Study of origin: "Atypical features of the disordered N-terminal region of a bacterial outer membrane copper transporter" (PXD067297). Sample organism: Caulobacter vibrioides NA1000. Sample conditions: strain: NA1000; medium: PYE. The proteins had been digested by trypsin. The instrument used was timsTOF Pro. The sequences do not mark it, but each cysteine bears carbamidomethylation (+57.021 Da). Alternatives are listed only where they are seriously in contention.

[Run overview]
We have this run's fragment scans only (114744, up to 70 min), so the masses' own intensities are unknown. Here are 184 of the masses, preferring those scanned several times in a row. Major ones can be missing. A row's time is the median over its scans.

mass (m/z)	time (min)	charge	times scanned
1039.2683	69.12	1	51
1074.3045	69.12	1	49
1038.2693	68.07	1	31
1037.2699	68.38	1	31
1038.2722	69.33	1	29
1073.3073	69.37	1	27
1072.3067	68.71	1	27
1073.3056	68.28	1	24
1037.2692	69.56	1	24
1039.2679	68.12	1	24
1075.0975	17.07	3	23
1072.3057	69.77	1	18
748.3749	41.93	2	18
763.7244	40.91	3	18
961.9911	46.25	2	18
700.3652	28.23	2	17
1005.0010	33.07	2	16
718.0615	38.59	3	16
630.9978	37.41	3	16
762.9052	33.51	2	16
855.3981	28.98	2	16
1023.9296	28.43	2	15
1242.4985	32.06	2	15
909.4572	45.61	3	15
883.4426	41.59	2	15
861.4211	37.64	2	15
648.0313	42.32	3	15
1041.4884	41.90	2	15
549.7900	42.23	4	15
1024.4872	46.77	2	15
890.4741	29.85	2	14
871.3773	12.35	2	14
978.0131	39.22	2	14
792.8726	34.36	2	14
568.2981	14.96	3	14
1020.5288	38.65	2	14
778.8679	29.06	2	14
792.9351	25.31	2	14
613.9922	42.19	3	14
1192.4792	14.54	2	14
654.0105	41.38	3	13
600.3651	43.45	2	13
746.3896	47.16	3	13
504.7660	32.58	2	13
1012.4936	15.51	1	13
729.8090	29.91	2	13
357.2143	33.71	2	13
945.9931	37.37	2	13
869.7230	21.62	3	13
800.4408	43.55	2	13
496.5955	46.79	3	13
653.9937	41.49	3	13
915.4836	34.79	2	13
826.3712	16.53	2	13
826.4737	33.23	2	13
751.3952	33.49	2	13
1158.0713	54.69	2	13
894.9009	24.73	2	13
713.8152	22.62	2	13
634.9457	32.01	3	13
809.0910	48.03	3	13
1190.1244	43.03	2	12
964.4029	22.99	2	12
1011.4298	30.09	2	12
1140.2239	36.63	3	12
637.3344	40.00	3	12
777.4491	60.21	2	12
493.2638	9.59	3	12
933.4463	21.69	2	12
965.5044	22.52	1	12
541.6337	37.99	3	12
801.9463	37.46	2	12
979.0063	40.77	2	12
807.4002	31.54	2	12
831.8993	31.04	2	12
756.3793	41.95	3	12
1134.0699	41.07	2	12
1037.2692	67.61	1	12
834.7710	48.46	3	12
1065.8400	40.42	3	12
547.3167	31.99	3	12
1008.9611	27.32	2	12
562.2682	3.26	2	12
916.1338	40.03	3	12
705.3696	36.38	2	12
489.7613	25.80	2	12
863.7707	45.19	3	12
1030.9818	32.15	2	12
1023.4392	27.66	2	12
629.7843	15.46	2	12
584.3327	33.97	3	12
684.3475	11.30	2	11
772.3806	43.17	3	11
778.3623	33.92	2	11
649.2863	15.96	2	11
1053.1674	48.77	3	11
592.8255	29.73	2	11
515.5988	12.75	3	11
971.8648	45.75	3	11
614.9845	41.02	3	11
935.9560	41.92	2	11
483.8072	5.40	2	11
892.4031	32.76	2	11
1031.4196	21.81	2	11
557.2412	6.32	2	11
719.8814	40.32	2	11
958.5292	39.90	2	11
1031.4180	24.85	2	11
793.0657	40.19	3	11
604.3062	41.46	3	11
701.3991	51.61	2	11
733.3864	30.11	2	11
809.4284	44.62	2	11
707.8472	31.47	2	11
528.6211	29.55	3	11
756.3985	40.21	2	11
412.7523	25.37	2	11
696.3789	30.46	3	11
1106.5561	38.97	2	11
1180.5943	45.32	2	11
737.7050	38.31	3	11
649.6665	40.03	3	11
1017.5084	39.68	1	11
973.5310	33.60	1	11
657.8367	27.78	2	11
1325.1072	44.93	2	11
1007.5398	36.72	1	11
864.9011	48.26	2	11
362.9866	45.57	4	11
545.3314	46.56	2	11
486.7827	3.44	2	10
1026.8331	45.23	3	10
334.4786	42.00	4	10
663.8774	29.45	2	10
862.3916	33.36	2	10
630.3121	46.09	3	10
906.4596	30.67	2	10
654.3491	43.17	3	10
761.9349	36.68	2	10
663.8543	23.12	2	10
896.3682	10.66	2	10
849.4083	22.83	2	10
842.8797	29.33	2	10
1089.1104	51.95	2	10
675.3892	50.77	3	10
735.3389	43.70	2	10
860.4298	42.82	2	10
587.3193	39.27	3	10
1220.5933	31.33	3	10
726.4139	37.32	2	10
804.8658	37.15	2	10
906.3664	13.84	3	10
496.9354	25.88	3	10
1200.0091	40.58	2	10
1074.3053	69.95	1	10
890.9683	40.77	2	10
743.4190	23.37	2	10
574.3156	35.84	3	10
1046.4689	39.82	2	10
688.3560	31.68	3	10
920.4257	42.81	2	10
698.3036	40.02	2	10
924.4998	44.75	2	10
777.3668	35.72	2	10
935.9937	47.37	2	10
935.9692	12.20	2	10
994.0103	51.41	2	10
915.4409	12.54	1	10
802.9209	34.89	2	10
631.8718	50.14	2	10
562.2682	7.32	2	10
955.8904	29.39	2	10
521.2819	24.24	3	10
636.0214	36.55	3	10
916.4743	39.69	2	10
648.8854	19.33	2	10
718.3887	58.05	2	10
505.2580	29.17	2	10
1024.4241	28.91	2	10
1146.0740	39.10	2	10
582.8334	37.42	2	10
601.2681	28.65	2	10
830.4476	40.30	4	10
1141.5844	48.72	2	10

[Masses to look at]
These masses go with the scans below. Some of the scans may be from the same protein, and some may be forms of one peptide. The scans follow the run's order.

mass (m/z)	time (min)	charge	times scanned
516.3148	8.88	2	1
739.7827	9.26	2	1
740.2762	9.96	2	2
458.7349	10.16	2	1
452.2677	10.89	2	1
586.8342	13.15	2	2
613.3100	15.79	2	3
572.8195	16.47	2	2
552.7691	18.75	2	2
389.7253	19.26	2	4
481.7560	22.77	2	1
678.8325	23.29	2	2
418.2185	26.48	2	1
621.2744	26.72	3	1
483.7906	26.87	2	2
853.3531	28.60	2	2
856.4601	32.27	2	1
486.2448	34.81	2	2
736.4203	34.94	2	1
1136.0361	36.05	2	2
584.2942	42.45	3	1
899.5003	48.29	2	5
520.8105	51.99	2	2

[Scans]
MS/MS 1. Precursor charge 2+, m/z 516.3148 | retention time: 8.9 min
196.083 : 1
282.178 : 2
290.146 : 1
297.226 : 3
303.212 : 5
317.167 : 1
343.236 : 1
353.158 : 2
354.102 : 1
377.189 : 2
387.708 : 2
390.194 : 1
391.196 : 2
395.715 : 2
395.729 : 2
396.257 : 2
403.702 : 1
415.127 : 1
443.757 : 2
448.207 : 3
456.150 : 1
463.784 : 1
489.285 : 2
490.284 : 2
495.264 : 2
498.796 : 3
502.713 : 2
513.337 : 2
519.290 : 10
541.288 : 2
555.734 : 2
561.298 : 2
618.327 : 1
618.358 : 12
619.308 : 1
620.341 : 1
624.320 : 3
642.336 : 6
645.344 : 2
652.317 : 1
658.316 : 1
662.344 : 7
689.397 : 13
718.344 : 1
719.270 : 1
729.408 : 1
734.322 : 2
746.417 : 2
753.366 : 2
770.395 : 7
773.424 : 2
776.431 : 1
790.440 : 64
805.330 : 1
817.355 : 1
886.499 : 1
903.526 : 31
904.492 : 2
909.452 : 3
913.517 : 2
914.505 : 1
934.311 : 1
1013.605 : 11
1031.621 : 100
Explained peaks: precursor = 1031.621 | y7 = 790.440 | y8 = 903.526 | y6 = 689.397 | y5 = 618.358 | y4 = 519.290 | y2 = 303.212 | y7^2 = 395.729 | b5 = 513.337 | y7-NH3 = 773.424 | y8-NH3^2 = 443.757 | b4-H2O = 396.257 | b3 = 343.236 | y8-NH3 = 886.499 | b7 = 729.408
Peptide call: KITAVTDRK [0.99]

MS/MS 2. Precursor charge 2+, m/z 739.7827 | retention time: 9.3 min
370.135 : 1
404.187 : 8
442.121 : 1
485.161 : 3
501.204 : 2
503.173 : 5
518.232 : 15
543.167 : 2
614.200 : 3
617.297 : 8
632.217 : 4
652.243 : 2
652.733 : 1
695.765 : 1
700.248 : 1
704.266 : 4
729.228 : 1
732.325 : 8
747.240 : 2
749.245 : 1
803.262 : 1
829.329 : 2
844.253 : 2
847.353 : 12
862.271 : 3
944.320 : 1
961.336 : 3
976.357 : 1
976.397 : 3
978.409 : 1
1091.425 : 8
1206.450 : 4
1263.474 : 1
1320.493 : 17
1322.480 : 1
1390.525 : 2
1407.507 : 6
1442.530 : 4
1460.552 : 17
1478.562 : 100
Explained peaks: precursor = 1478.562 | y13 = 1320.493 | y5 = 518.232 | y8 = 847.353 | y10 = 1091.425 | y7 = 732.325 | y6 = 617.297 | y4 = 404.187 | b6 = 503.173 | b7 = 632.217 | y11 = 1206.450 | y14^2 = 704.266 | b10 = 961.336 | y9 = 976.397 | b9 = 862.271 | b6-H2O = 485.161 | b7-H2O = 614.200 | b8 = 747.240 | y5-NH3 = 501.204 | b9-H2O = 844.253 | y13-NH3^2 = 652.243 | y12 = 1263.474 | b8-H2O = 729.228 | b5-H2O = 370.135
Peptide call: ASGGDDEDDVNGGDR [0.99]

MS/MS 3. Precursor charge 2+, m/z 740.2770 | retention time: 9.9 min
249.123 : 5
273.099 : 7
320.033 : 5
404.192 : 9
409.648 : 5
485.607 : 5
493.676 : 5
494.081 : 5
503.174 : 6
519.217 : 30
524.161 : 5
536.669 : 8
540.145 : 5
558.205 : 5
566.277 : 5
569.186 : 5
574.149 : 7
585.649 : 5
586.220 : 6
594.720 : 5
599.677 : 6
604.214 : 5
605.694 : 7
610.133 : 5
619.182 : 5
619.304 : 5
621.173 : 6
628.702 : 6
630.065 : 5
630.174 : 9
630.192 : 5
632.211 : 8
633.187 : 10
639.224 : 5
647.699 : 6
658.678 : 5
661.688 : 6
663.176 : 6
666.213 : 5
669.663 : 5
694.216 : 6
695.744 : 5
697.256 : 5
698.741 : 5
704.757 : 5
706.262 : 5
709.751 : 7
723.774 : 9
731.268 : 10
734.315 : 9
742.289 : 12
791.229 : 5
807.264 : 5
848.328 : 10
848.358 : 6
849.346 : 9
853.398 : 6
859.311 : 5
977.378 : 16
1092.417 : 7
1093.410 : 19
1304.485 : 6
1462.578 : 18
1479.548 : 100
Relative to scan 2, the neutral mass is about 0.99 Da heavier. Recurring here: scan 2's b6, b7 and y4. Moved by the same mass, divided by the ion's charge: that scan's y5 to 519.217, y8 to 848.328, y9 to 977.378, y10 to 1092.417, y14^2 to 704.757.
Explained peaks: precursor = 1479.548 | y5 = 519.217 | y9 = 977.378 | y8 = 848.328 | precursor-H2O^2 = 731.268 | y4 = 404.192 | b7 = 632.211 | y10 = 1092.417 | b6 = 503.174 | y11^2 = 604.214 | y14^2 = 704.757 | y14-H2O^2 = 695.744
Peptide call: ASGGDDEDDVN[Deamidated]GGDR [0.98]

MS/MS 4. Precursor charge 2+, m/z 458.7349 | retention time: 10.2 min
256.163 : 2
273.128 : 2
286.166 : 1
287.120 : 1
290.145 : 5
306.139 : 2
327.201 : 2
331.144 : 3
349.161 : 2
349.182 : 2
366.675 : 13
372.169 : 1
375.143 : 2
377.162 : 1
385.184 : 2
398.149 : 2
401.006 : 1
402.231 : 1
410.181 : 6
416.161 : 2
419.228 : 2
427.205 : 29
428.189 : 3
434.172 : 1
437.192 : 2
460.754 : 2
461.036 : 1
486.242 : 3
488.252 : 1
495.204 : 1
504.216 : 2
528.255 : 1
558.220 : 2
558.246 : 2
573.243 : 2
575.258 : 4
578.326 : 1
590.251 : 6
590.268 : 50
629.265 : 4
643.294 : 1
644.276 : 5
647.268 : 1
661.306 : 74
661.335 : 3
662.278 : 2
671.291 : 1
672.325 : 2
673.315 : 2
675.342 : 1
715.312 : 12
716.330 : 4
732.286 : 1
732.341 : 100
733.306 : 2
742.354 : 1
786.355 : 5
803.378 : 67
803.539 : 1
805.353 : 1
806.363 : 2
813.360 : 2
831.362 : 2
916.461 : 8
Explained peaks: y6 = 732.341 | y5 = 661.306 | y7 = 803.378 | y4 = 590.268 | y3 = 427.205 | y6^2 = 366.675 | y6-NH3 = 715.312 | precursor = 916.461 | y3-NH3 = 410.181 | y2 = 290.145 | y5-NH3 = 644.276 | y7-NH3 = 786.355 | b4 = 327.201 | b3 = 256.163 | y4-NH3 = 573.243 | y5-H2O = 643.294 | y4-NH3^2 = 287.120 | b7 = 742.354 | internal AYH = 372.169
Peptide call: LAAAYHDR [0.99]

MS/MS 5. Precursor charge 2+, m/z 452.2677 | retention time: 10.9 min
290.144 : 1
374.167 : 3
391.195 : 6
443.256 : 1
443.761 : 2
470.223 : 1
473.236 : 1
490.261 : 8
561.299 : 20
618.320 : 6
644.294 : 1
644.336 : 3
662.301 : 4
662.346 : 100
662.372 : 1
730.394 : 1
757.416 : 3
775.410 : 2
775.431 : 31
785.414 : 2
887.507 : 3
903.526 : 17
Against scan 1, this peptide measures about 128.09 Da lighter. Shifted by that mass: that scan's y4 to 391.195 (y3 here), y5 to 490.261 (y4 here), y6 to 561.299 (y5 here), y7 to 662.346 (y6 here), y8 to 775.431 (y7 here).
Explained peaks: y6 = 662.346 | y7 = 775.431 | y5 = 561.299 | precursor = 903.526 | y4 = 490.261 | y3 = 391.195 | y6-H2O = 644.336 | y3-NH3 = 374.167 | y7-H2O = 757.416 | precursor-H2O^2 = 443.256 | y4-NH3 = 473.236 | y2 = 290.144
Peptide call: KITAVTDR [0.99]

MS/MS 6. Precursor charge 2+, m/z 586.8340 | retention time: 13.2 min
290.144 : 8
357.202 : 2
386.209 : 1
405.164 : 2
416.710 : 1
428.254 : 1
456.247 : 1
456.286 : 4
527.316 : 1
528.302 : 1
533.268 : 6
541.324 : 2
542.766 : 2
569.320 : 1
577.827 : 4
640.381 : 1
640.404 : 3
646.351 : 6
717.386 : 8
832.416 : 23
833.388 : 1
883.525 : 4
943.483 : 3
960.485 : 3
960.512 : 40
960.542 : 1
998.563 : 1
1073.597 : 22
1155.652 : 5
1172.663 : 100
Explained peaks: precursor = 1172.663 | y8 = 960.512 | y7 = 832.416 | y9 = 1073.597 | y6 = 717.386 | y2 = 290.144 | y4 = 533.268 | y5 = 646.351 | b4 = 456.286 | b8 = 883.525 | precursor-H2O^2 = 577.827 | y8-NH3 = 943.483 | b6 = 640.404 | b5 = 527.316 | y9-H2O^2 = 528.302 | b9 = 998.563 | y7^2 = 416.710
Peptide call: VLKDALKDDR [0.99]

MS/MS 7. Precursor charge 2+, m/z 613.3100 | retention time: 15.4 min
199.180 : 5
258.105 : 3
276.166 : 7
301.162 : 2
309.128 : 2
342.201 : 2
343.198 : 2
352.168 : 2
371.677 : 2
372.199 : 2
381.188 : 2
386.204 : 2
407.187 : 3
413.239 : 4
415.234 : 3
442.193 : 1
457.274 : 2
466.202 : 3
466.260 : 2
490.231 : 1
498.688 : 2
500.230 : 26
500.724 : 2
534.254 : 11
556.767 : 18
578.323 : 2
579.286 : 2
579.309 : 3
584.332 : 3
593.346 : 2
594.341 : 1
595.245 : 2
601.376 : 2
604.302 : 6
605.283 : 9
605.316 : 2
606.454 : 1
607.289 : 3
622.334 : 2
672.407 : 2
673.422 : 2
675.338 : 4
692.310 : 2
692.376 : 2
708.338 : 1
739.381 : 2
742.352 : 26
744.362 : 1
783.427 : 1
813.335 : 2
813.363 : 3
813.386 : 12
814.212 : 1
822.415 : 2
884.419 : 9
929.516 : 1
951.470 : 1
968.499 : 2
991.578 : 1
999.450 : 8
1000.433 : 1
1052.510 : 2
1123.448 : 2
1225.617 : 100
Explained peaks: precursor = 1225.617 | y6 = 742.352 | y9^2 = 500.230 | y10^2 = 556.767 | y7 = 813.386 | y4 = 534.254 | y8 = 884.419 | y5 = 605.283 | y9 = 999.450 | y2 = 276.166 | precursor-H2O^2 = 604.302 | a2 = 199.180 | b4 = 413.239 | y6^2 = 371.677 | b3 = 342.201 | b7 = 692.376 | b5-H2O = 466.260
Peptide call: LIDAAHAEETR [0.99]

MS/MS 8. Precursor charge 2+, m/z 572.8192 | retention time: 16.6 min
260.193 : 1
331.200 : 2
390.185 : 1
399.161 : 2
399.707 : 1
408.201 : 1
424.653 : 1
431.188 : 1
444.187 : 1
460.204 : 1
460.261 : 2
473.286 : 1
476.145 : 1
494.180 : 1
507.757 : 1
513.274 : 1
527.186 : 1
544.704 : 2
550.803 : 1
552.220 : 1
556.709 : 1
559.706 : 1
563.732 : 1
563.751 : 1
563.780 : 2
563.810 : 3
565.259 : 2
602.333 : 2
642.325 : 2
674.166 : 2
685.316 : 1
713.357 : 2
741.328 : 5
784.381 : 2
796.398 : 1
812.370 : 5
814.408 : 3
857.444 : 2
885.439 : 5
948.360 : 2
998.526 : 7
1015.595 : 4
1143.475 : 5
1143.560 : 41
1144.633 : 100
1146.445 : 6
Explained peaks: precursor = 1144.633 | b9 = 998.526 | b8 = 885.439 | y9 = 1015.595 | b7 = 814.408 | precursor-H2O^2 = 563.810 | b6 = 713.357 | a8 = 857.444 | b5 = 642.325 | b7-H2O = 796.398 | y2 = 260.193 | b4 = 513.274
Peptide call: ERNIEATALK [0.90]

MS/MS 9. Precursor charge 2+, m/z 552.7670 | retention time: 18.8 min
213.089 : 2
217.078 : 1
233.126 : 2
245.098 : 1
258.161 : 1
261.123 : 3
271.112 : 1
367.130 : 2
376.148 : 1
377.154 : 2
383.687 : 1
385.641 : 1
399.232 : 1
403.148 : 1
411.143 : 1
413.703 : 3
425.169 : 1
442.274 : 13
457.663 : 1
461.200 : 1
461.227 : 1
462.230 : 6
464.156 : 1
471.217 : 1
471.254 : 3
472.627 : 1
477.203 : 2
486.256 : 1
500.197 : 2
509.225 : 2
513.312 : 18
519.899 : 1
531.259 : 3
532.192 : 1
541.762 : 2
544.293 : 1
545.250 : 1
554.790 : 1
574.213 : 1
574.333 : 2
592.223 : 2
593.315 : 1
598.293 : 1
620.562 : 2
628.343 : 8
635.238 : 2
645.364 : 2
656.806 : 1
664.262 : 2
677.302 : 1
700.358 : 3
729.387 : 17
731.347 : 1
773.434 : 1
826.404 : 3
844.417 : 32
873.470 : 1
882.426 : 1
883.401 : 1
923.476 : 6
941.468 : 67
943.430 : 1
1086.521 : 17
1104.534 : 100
Explained peaks: precursor = 1104.534 | y9 = 941.468 | y8 = 844.417 | y5 = 513.312 | y7 = 729.387 | y4 = 442.274 | y6 = 628.343 | y9-H2O^2 = 462.230 | y8-H2O = 826.404 | b2 = 261.123 | y8-H2O^2 = 413.703 | b4 = 477.203 | a2 = 233.126 | b5 = 592.223 | internal PDTDA = 500.197 | internal PD = 213.089 | b3 = 376.148 | b5-H2O = 574.213 | internal DTDA = 403.148
Peptide call: YPDTDAPAVR [0.99]

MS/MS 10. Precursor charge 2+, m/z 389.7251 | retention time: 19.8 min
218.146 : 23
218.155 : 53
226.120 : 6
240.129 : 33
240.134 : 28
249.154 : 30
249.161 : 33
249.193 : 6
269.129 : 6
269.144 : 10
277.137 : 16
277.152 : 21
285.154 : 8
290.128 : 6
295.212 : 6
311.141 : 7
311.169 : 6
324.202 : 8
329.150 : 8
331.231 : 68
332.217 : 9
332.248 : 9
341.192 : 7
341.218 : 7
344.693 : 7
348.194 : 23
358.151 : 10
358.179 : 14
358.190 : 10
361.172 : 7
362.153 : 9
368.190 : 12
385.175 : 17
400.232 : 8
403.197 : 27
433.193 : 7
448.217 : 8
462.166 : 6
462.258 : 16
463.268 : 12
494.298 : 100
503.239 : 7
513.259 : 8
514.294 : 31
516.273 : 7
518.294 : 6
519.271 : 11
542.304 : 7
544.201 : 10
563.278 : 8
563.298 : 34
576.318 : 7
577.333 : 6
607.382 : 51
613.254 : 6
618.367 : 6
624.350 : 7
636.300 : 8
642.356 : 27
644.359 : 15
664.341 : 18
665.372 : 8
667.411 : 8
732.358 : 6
Explained peaks: y4 = 494.298 | y3 = 331.231 | y5 = 607.382 | y2 = 218.146 | b3 = 285.154 | b4 = 448.217
Peptide call: GNIYLAK [0.95]

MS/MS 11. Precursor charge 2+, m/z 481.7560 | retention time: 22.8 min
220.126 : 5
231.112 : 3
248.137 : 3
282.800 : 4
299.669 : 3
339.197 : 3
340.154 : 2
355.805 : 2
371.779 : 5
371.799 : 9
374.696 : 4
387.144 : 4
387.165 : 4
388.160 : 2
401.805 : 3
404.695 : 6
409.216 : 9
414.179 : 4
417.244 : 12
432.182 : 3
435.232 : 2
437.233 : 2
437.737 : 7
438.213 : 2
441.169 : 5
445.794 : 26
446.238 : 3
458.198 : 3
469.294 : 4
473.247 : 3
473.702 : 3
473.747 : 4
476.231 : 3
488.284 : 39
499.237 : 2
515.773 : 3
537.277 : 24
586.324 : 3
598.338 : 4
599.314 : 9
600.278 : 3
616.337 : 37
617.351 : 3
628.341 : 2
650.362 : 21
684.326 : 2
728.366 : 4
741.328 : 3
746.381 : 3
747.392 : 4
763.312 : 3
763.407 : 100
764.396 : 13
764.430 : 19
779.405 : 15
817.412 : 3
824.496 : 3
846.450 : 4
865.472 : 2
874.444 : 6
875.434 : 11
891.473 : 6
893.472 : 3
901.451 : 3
Explained peaks: y6 = 763.407 | y4 = 488.284 | y5 = 616.337 | y3 = 417.244 | y5-NH3 = 599.314 | y7 = 891.473 | y7-NH3 = 874.444 | y5-H2O = 598.338 | y6-NH3 = 746.381 | y7^2 = 446.238 | precursor-NH3^2 = 473.247 | b4-NH3 = 458.198 | y5-H2O^2 = 299.669 | y7-H2O^2 = 437.233
Peptide call: AQFQALER [0.99]

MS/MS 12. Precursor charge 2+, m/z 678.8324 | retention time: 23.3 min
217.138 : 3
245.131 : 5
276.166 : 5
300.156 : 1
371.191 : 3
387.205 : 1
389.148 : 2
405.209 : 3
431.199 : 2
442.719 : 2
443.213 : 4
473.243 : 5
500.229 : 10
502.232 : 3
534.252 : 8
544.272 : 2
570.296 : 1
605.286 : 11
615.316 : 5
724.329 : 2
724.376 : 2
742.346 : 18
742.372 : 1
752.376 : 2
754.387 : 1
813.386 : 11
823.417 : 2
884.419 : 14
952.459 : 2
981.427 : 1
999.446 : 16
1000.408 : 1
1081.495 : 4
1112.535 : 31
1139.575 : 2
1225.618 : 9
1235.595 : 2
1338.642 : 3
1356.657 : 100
Compared with scan 7, the neutral mass is about 131.04 Da heavier. Shared peaks include scan 7's y2, y4, y5, y6, y7, y8, y9 and y9^2. Moved by the same mass: that scan's b3 to 473.243 (b4 here), b7 to 823.417 (b8 here).
Explained peaks: precursor = 1356.657 | y10 = 1112.535 | y6 = 742.346 | y9 = 999.446 | y8 = 884.419 | y5 = 605.286 | y7 = 813.386 | y9^2 = 500.229 | y11 = 1225.618 | y4 = 534.252 | b4 = 473.243 | b6 = 615.316 | y2 = 276.166 | b2 = 245.131 | b10 = 1081.495 | y3 = 405.209 | internal IDAA = 371.191 | a2 = 217.138 | b7 = 752.376 | y6-H2O = 724.329 | b8 = 823.417 | y8^2 = 442.719 | b9 = 952.459 | a7 = 724.376 | y9-H2O = 981.427 | internal IDA = 300.156
Peptide call: MLIDAAHAEETR [0.99]

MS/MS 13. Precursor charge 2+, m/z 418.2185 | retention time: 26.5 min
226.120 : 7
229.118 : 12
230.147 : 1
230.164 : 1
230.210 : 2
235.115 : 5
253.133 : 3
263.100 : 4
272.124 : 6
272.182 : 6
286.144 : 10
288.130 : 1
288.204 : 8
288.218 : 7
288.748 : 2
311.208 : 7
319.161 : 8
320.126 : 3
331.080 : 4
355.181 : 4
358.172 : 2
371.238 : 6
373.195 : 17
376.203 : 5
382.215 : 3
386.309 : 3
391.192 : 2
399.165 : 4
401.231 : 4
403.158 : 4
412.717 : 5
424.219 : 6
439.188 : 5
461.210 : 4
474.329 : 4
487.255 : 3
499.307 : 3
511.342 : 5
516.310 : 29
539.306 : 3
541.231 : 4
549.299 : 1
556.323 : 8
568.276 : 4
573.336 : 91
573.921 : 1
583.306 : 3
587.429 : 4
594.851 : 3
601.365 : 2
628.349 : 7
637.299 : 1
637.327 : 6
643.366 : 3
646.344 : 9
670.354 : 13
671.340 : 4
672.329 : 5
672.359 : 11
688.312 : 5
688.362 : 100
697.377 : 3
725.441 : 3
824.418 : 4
Explained peaks: y6 = 688.362 | y5 = 573.336 | y4 = 516.310 | y6-H2O = 670.354 | internal VE = 229.118 | y2 = 288.204 | internal DGV = 272.124 | y6-NH3 = 671.340 | b2 = 263.100 | b3 = 320.126
Peptide call: FDGVEIR [0.90]

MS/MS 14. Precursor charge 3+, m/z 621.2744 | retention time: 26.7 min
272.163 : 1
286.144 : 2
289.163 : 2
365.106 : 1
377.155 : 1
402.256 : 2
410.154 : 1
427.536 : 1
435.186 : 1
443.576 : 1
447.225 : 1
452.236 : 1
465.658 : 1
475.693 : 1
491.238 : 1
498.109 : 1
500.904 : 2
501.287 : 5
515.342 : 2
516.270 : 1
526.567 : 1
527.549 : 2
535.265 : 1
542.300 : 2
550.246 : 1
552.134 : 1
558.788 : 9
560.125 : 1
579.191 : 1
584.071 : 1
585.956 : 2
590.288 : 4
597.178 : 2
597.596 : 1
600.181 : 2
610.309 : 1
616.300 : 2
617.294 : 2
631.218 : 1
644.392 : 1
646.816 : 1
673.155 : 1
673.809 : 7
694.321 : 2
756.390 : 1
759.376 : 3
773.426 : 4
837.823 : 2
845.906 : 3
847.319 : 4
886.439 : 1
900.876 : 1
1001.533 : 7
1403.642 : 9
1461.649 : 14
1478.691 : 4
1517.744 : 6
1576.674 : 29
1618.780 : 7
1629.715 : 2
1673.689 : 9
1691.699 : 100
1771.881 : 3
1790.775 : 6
Explained peaks: y14 = 1691.699 | y13 = 1576.674 | y12 = 1461.649 | y9^2 = 558.788 | y14-H2O = 1673.689 | y8 = 1001.533 | y11^2 = 673.809 | y15 = 1790.775 | y6 = 773.426 | y4 = 515.342 | y3 = 402.256 | y10^2 = 616.300 | b3 = 286.144 | y15^3 = 597.596 | y5 = 644.392 | y6-NH3 = 756.390 | b6 = 631.218
Peptide call: AVDDDDDDVEEELARR [0.99]

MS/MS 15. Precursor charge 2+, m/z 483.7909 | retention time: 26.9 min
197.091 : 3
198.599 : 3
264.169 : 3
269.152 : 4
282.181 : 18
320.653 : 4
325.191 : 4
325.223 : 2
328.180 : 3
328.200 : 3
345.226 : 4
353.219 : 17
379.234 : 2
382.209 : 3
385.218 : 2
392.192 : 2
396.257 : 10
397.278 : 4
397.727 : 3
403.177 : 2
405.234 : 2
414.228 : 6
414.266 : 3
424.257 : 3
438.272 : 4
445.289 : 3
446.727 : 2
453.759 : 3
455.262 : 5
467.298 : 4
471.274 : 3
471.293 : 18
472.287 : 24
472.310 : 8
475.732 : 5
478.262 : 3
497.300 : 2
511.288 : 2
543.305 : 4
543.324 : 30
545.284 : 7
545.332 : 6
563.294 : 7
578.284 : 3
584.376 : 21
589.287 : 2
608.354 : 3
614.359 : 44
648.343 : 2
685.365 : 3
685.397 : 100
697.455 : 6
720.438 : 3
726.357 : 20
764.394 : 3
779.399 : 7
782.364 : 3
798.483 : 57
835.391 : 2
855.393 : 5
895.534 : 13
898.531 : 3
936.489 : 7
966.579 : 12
Explained peaks: y7 = 685.397 | y8 = 798.483 | y6 = 614.359 | y5 = 543.324 | y4 = 472.287 | b3 = 282.181 | b4 = 353.219 | y9 = 895.534 | y4-NH3 = 455.262 | b5 = 424.257 | b3-H2O = 264.169 | a4 = 325.223
Peptide call: APLAAAPSLR [0.99]

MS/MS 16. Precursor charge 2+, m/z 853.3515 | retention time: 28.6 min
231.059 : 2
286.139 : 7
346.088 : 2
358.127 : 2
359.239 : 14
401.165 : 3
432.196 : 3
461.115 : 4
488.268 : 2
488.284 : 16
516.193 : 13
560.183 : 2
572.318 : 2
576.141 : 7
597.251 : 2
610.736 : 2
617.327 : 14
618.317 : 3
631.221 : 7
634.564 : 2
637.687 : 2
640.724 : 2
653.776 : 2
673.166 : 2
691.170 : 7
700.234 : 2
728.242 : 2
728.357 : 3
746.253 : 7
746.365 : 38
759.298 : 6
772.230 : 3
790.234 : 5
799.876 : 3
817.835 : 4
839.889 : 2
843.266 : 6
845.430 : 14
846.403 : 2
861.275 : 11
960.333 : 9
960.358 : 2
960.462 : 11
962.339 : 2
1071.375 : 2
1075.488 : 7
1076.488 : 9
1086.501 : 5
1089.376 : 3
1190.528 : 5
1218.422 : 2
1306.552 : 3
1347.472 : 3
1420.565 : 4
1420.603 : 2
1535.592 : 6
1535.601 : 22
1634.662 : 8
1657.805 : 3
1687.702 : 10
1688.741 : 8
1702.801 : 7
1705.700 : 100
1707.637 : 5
Against scan 14, the neutral mass is about 156.11 Da lighter. Shared peaks include scan 14's b3 and b6. Moved by the same mass: that scan's y4 to 359.239 (y3 here), y5 to 488.284 (y4 here), y6 to 617.327 (y5 here), y8 to 845.430 (y7 here), y13 to 1420.565 (y12 here).
Explained peaks: precursor = 1705.700 | y6 = 746.365 | y13 = 1535.601 | y4 = 488.284 | y5 = 617.327 | y7 = 845.430 | y3 = 359.239 | b5 = 516.193 | b8 = 861.275 | y8 = 960.462 | b9 = 960.333 | y9 13C = 1076.488 | y14 = 1634.662 | b6 = 631.221 | b3 = 286.139 | y9 = 1075.488 | b7 = 746.253 | y13-H2O^2 = 759.298 | b8-H2O = 843.266 | y10 = 1190.528 | internal DDDD = 461.115 | y12 = 1420.565 | y14^2 = 817.835 | y6-H2O = 728.357 | b12 = 1347.472 | b4 = 401.165 | b10 = 1089.376 | internal DDD = 346.088 | b11 = 1218.422 | b7-H2O = 728.242 | b10-H2O = 1071.375 | internal DD = 231.059
Peptide call: AVDDDDDDVEEELAR [0.99]

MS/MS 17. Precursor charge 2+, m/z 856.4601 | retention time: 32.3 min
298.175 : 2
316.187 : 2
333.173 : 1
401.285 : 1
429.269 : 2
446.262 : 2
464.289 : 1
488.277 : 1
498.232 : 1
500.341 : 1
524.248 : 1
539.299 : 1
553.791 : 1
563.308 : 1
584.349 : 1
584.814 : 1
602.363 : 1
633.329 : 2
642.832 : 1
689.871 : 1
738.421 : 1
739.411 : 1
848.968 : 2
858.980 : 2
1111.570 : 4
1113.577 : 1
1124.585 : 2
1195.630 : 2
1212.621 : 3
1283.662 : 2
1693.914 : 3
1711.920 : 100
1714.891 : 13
Explained peaks: precursor = 1711.920 | y11 = 1111.570 | y12 = 1212.621 | b4 = 429.269 | b3-H2O = 298.175 | y13-H2O^2 = 633.329 | b12 = 1195.630 | b3 = 316.187 | y13 = 1283.662 | b11 = 1124.585 | y4 = 446.262 | y3 = 333.173 | y14-H2O^2 = 689.871 | b7 = 738.421 | b11-H2O^2 = 553.791
Peptide call: TTLIATHSEAVAALADK [0.99]

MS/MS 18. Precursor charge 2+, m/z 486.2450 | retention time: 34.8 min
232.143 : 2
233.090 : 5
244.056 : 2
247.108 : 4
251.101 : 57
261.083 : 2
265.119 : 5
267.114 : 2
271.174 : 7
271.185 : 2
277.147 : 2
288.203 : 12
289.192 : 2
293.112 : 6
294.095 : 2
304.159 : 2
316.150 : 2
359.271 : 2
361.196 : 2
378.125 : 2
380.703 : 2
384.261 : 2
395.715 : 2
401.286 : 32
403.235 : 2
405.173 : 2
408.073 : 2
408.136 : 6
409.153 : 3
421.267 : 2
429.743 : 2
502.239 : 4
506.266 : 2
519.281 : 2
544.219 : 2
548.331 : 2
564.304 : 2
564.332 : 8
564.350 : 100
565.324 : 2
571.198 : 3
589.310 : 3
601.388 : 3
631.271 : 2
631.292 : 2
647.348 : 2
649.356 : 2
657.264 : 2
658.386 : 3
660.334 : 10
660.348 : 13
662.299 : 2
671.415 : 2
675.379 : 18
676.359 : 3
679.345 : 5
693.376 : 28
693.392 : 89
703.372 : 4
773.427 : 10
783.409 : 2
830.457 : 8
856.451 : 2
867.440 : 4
Explained peaks: y4 = 564.350 | y5 = 693.392 | a2 = 251.101 | y3 = 401.286 | y5-H2O = 675.379 | y2 = 288.203 | y2-NH3 = 271.174 | internal YE = 293.112 | b3 = 408.136 | internal YE-CO = 265.119 | b4 = 571.198 | y5-NH3 = 676.359 | internal EYLL = 519.281 | b2-H2O = 261.083 | y6 = 856.451 | y3-NH3 = 384.261
Peptide call: DYEYLLR [0.99]

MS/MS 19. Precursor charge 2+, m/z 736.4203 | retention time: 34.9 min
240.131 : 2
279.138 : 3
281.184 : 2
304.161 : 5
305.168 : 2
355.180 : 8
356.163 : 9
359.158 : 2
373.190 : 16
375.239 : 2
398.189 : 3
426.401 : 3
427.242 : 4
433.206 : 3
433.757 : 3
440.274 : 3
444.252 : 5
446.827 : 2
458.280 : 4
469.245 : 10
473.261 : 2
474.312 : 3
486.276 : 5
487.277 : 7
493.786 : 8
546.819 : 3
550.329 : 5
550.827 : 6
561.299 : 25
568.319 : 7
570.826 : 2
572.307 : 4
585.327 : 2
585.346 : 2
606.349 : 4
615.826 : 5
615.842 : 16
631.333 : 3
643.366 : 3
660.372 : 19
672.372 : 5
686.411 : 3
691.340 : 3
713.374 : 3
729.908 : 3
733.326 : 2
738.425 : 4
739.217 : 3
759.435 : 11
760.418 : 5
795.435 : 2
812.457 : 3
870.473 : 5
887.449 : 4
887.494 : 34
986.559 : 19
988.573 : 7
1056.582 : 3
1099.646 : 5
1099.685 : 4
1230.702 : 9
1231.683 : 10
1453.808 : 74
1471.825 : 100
Explained peaks: precursor = 1471.825 | y7 = 887.494 | y4 = 561.299 | y5 = 660.372 | y8 = 986.559 | y10^2 = 615.842 | b3 = 373.190 | y6 = 759.435 | b4-NH3 = 469.245 | b3-NH3 = 356.163 | y10 = 1230.702 | b3-H2O = 355.180 | y8^2 = 493.786 | b5-NH3 = 568.319 | y9^2 13C = 550.827 | b4 = 486.276 | y9 = 1099.646 | y9^2 = 550.329 | y2 = 304.161 | y7-NH3 = 870.473 | y7^2 = 444.252 | a4 = 458.280 | y3 = 433.206 | b7 = 812.457 | b5 = 585.346 | b7-NH3 = 795.435
Peptide call: QIMLVQVVKEER [0.99]

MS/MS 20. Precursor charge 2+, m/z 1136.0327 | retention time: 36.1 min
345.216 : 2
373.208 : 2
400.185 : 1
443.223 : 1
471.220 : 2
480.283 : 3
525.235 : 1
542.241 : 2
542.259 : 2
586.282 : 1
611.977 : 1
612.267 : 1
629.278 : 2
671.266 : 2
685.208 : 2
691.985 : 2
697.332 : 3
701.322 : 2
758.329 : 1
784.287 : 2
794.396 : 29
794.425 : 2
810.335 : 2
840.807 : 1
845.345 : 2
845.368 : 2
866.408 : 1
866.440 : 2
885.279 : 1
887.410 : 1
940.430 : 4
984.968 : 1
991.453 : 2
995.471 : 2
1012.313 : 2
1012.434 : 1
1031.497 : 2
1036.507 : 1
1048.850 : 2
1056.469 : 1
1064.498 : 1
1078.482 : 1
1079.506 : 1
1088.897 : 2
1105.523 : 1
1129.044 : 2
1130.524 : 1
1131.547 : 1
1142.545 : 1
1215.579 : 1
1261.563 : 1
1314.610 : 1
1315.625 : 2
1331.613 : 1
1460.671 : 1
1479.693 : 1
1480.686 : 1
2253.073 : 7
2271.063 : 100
Explained peaks: precursor = 2271.063 | y7 = 794.396 | b10-H2O = 940.430 | y6 = 697.332 | b9 = 845.368 | b7 = 629.278 | b5 = 471.220 | b6 = 542.259 | internal SLAT = 373.208 | b4 = 400.185 | b6-NH3 = 525.235 | b8 = 758.329 | b7-NH3 = 612.267 | a5 = 443.223 | y20^2 = 1036.507 | b15-NH3 = 1460.671 | b12 = 1130.524
Peptide call: QAAEAASESLATFEAPPPCPAR [0.90]

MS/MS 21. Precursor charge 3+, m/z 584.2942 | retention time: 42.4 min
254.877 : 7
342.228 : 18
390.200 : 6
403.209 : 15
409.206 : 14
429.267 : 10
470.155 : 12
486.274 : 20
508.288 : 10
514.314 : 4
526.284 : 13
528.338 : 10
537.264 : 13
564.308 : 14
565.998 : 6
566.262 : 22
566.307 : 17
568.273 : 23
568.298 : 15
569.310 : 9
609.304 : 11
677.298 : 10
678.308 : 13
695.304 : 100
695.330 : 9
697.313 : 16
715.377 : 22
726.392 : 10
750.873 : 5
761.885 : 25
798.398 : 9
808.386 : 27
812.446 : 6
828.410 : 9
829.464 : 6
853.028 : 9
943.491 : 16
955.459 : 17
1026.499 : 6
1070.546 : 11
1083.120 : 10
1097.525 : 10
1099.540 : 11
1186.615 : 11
Explained peaks: y6 = 695.304 | y7 = 808.386 | y14^2 = 761.885 | y5 = 566.262 | y8 = 955.459 | b9 = 943.491 | y4 = 403.209 | b5 = 526.284 | y10 = 1097.525 | y6-H2O = 677.298 | internal FIE = 390.200 | y9 = 1026.499
Peptide call: VEPSLQAAFIEYGGNR [0.99]

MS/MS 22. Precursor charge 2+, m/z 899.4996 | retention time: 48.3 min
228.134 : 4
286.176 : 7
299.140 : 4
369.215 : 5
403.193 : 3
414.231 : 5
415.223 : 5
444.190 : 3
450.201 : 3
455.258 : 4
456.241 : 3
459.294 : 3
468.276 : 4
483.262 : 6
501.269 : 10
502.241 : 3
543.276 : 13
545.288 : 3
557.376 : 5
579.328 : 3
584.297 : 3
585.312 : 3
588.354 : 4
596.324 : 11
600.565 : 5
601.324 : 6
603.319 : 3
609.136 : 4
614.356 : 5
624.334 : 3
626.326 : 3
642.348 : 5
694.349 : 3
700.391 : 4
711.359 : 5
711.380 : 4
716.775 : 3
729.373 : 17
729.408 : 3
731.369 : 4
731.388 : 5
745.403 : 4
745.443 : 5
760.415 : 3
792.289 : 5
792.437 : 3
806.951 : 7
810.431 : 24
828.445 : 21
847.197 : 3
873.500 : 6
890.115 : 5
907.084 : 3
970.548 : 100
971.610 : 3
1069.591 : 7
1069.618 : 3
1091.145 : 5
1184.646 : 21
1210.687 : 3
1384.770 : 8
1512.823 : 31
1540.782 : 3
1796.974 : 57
Explained peaks: y9 = 970.548 | y14 = 1512.823 | b8-H2O = 810.431 | y11 = 1184.646 | b8 = 828.445 | b7 = 729.373 | b5 = 501.269 | y13 = 1384.770 | b3 = 286.176 | b5-H2O = 483.262 | y8 = 873.500 | b4 = 414.231 | b6 = 614.356 | b7-H2O = 711.359 | y5 = 557.376 | y7 = 745.443 | internal VQ = 228.134 | y10 = 1069.618
Peptide call: SVVQSLDVPQGMGLIVR [0.99]

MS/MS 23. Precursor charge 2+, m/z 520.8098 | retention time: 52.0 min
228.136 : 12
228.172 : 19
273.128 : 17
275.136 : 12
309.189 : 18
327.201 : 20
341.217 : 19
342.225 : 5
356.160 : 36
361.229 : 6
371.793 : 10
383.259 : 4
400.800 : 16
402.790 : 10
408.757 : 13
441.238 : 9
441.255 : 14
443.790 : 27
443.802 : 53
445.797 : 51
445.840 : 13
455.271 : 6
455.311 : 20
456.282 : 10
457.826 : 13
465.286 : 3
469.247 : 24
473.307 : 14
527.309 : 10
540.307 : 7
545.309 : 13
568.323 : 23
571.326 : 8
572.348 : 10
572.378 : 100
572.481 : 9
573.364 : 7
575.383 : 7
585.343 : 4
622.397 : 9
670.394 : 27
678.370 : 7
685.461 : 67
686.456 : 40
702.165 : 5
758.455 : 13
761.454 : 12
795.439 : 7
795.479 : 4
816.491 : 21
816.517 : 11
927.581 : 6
Explained peaks: y5 = 572.378 | y6 = 685.461 | b3 = 356.160 | b4 = 469.247 | b5 = 568.323 | y7 = 816.491 | internal VQV = 327.201 | internal LVQ = 341.217 | y2-H2O = 228.172 | a4 = 441.255 | y4 = 473.307 | y7^2 = 408.757 | y4-NH3 = 456.282 | b7 = 795.439 | b6-H2O = 678.370
Peptide call: [Gln->pyro-Glu]-QIMLVQVVK [0.99]

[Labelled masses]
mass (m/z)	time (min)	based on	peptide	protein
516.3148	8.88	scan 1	KITAVTDRK	rne
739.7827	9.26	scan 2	ASGGDDEDDVNGGDR	rne
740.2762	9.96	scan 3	ASGGDDEDDVN[Deamidated]GGDR	rne
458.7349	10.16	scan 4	LAAAYHDR	cydD
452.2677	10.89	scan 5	KITAVTDR	rne
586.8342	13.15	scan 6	VLKDALKDDR	rne
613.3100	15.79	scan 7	LIDAAHAEETR	rne
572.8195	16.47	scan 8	ERNIEATALK	rne
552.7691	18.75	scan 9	YPDTDAPAVR	cydD
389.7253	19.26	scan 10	GNIYLAK	rne
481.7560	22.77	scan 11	AQFQALER	cydD
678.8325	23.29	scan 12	MLIDAAHAEETR	rne
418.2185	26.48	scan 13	FDGVEIR	cydD
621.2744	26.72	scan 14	AVDDDDDDVEEELARR	rne
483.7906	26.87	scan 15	APLAAAPSLR	cydD
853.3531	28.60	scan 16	AVDDDDDDVEEELAR	rne
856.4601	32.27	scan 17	TTLIATHSEAVAALADK	cydD
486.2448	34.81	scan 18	DYEYLLR	rne
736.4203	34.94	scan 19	QIMLVQVVKEER	rne
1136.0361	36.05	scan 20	QAAEAASESLATFEAPPPCPAR	cydD
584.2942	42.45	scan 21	VEPSLQAAFIEYGGNR	rne
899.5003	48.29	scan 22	SVVQSLDVPQGMGLIVR	rne
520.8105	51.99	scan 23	[Gln->pyro-Glu]-QIMLVQVVK	rne

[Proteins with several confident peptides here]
- Scans 1, 2, 3, 5, 6, 7, 8, 10, 12, 14, 16, 18, 19, 21, 22 and 23: 15 peptides of Ribonuclease E (rne, A0A0H3CAR6). These scans cover residues 5-16, 40-46, 50-65, 107-137, 155-166, 199-207, 211-227, 241-247, 369-378 and 419-428 of its 898 residues.
- Scans 4, 9, 11, 13, 15, 17 and 20: 7 peptides of ABC transporter, ATP-binding protein cydD (cydD, A0A0H3C5L2). These scans cover residues 192-199, 305-361 and 526-542 of its 546 residues.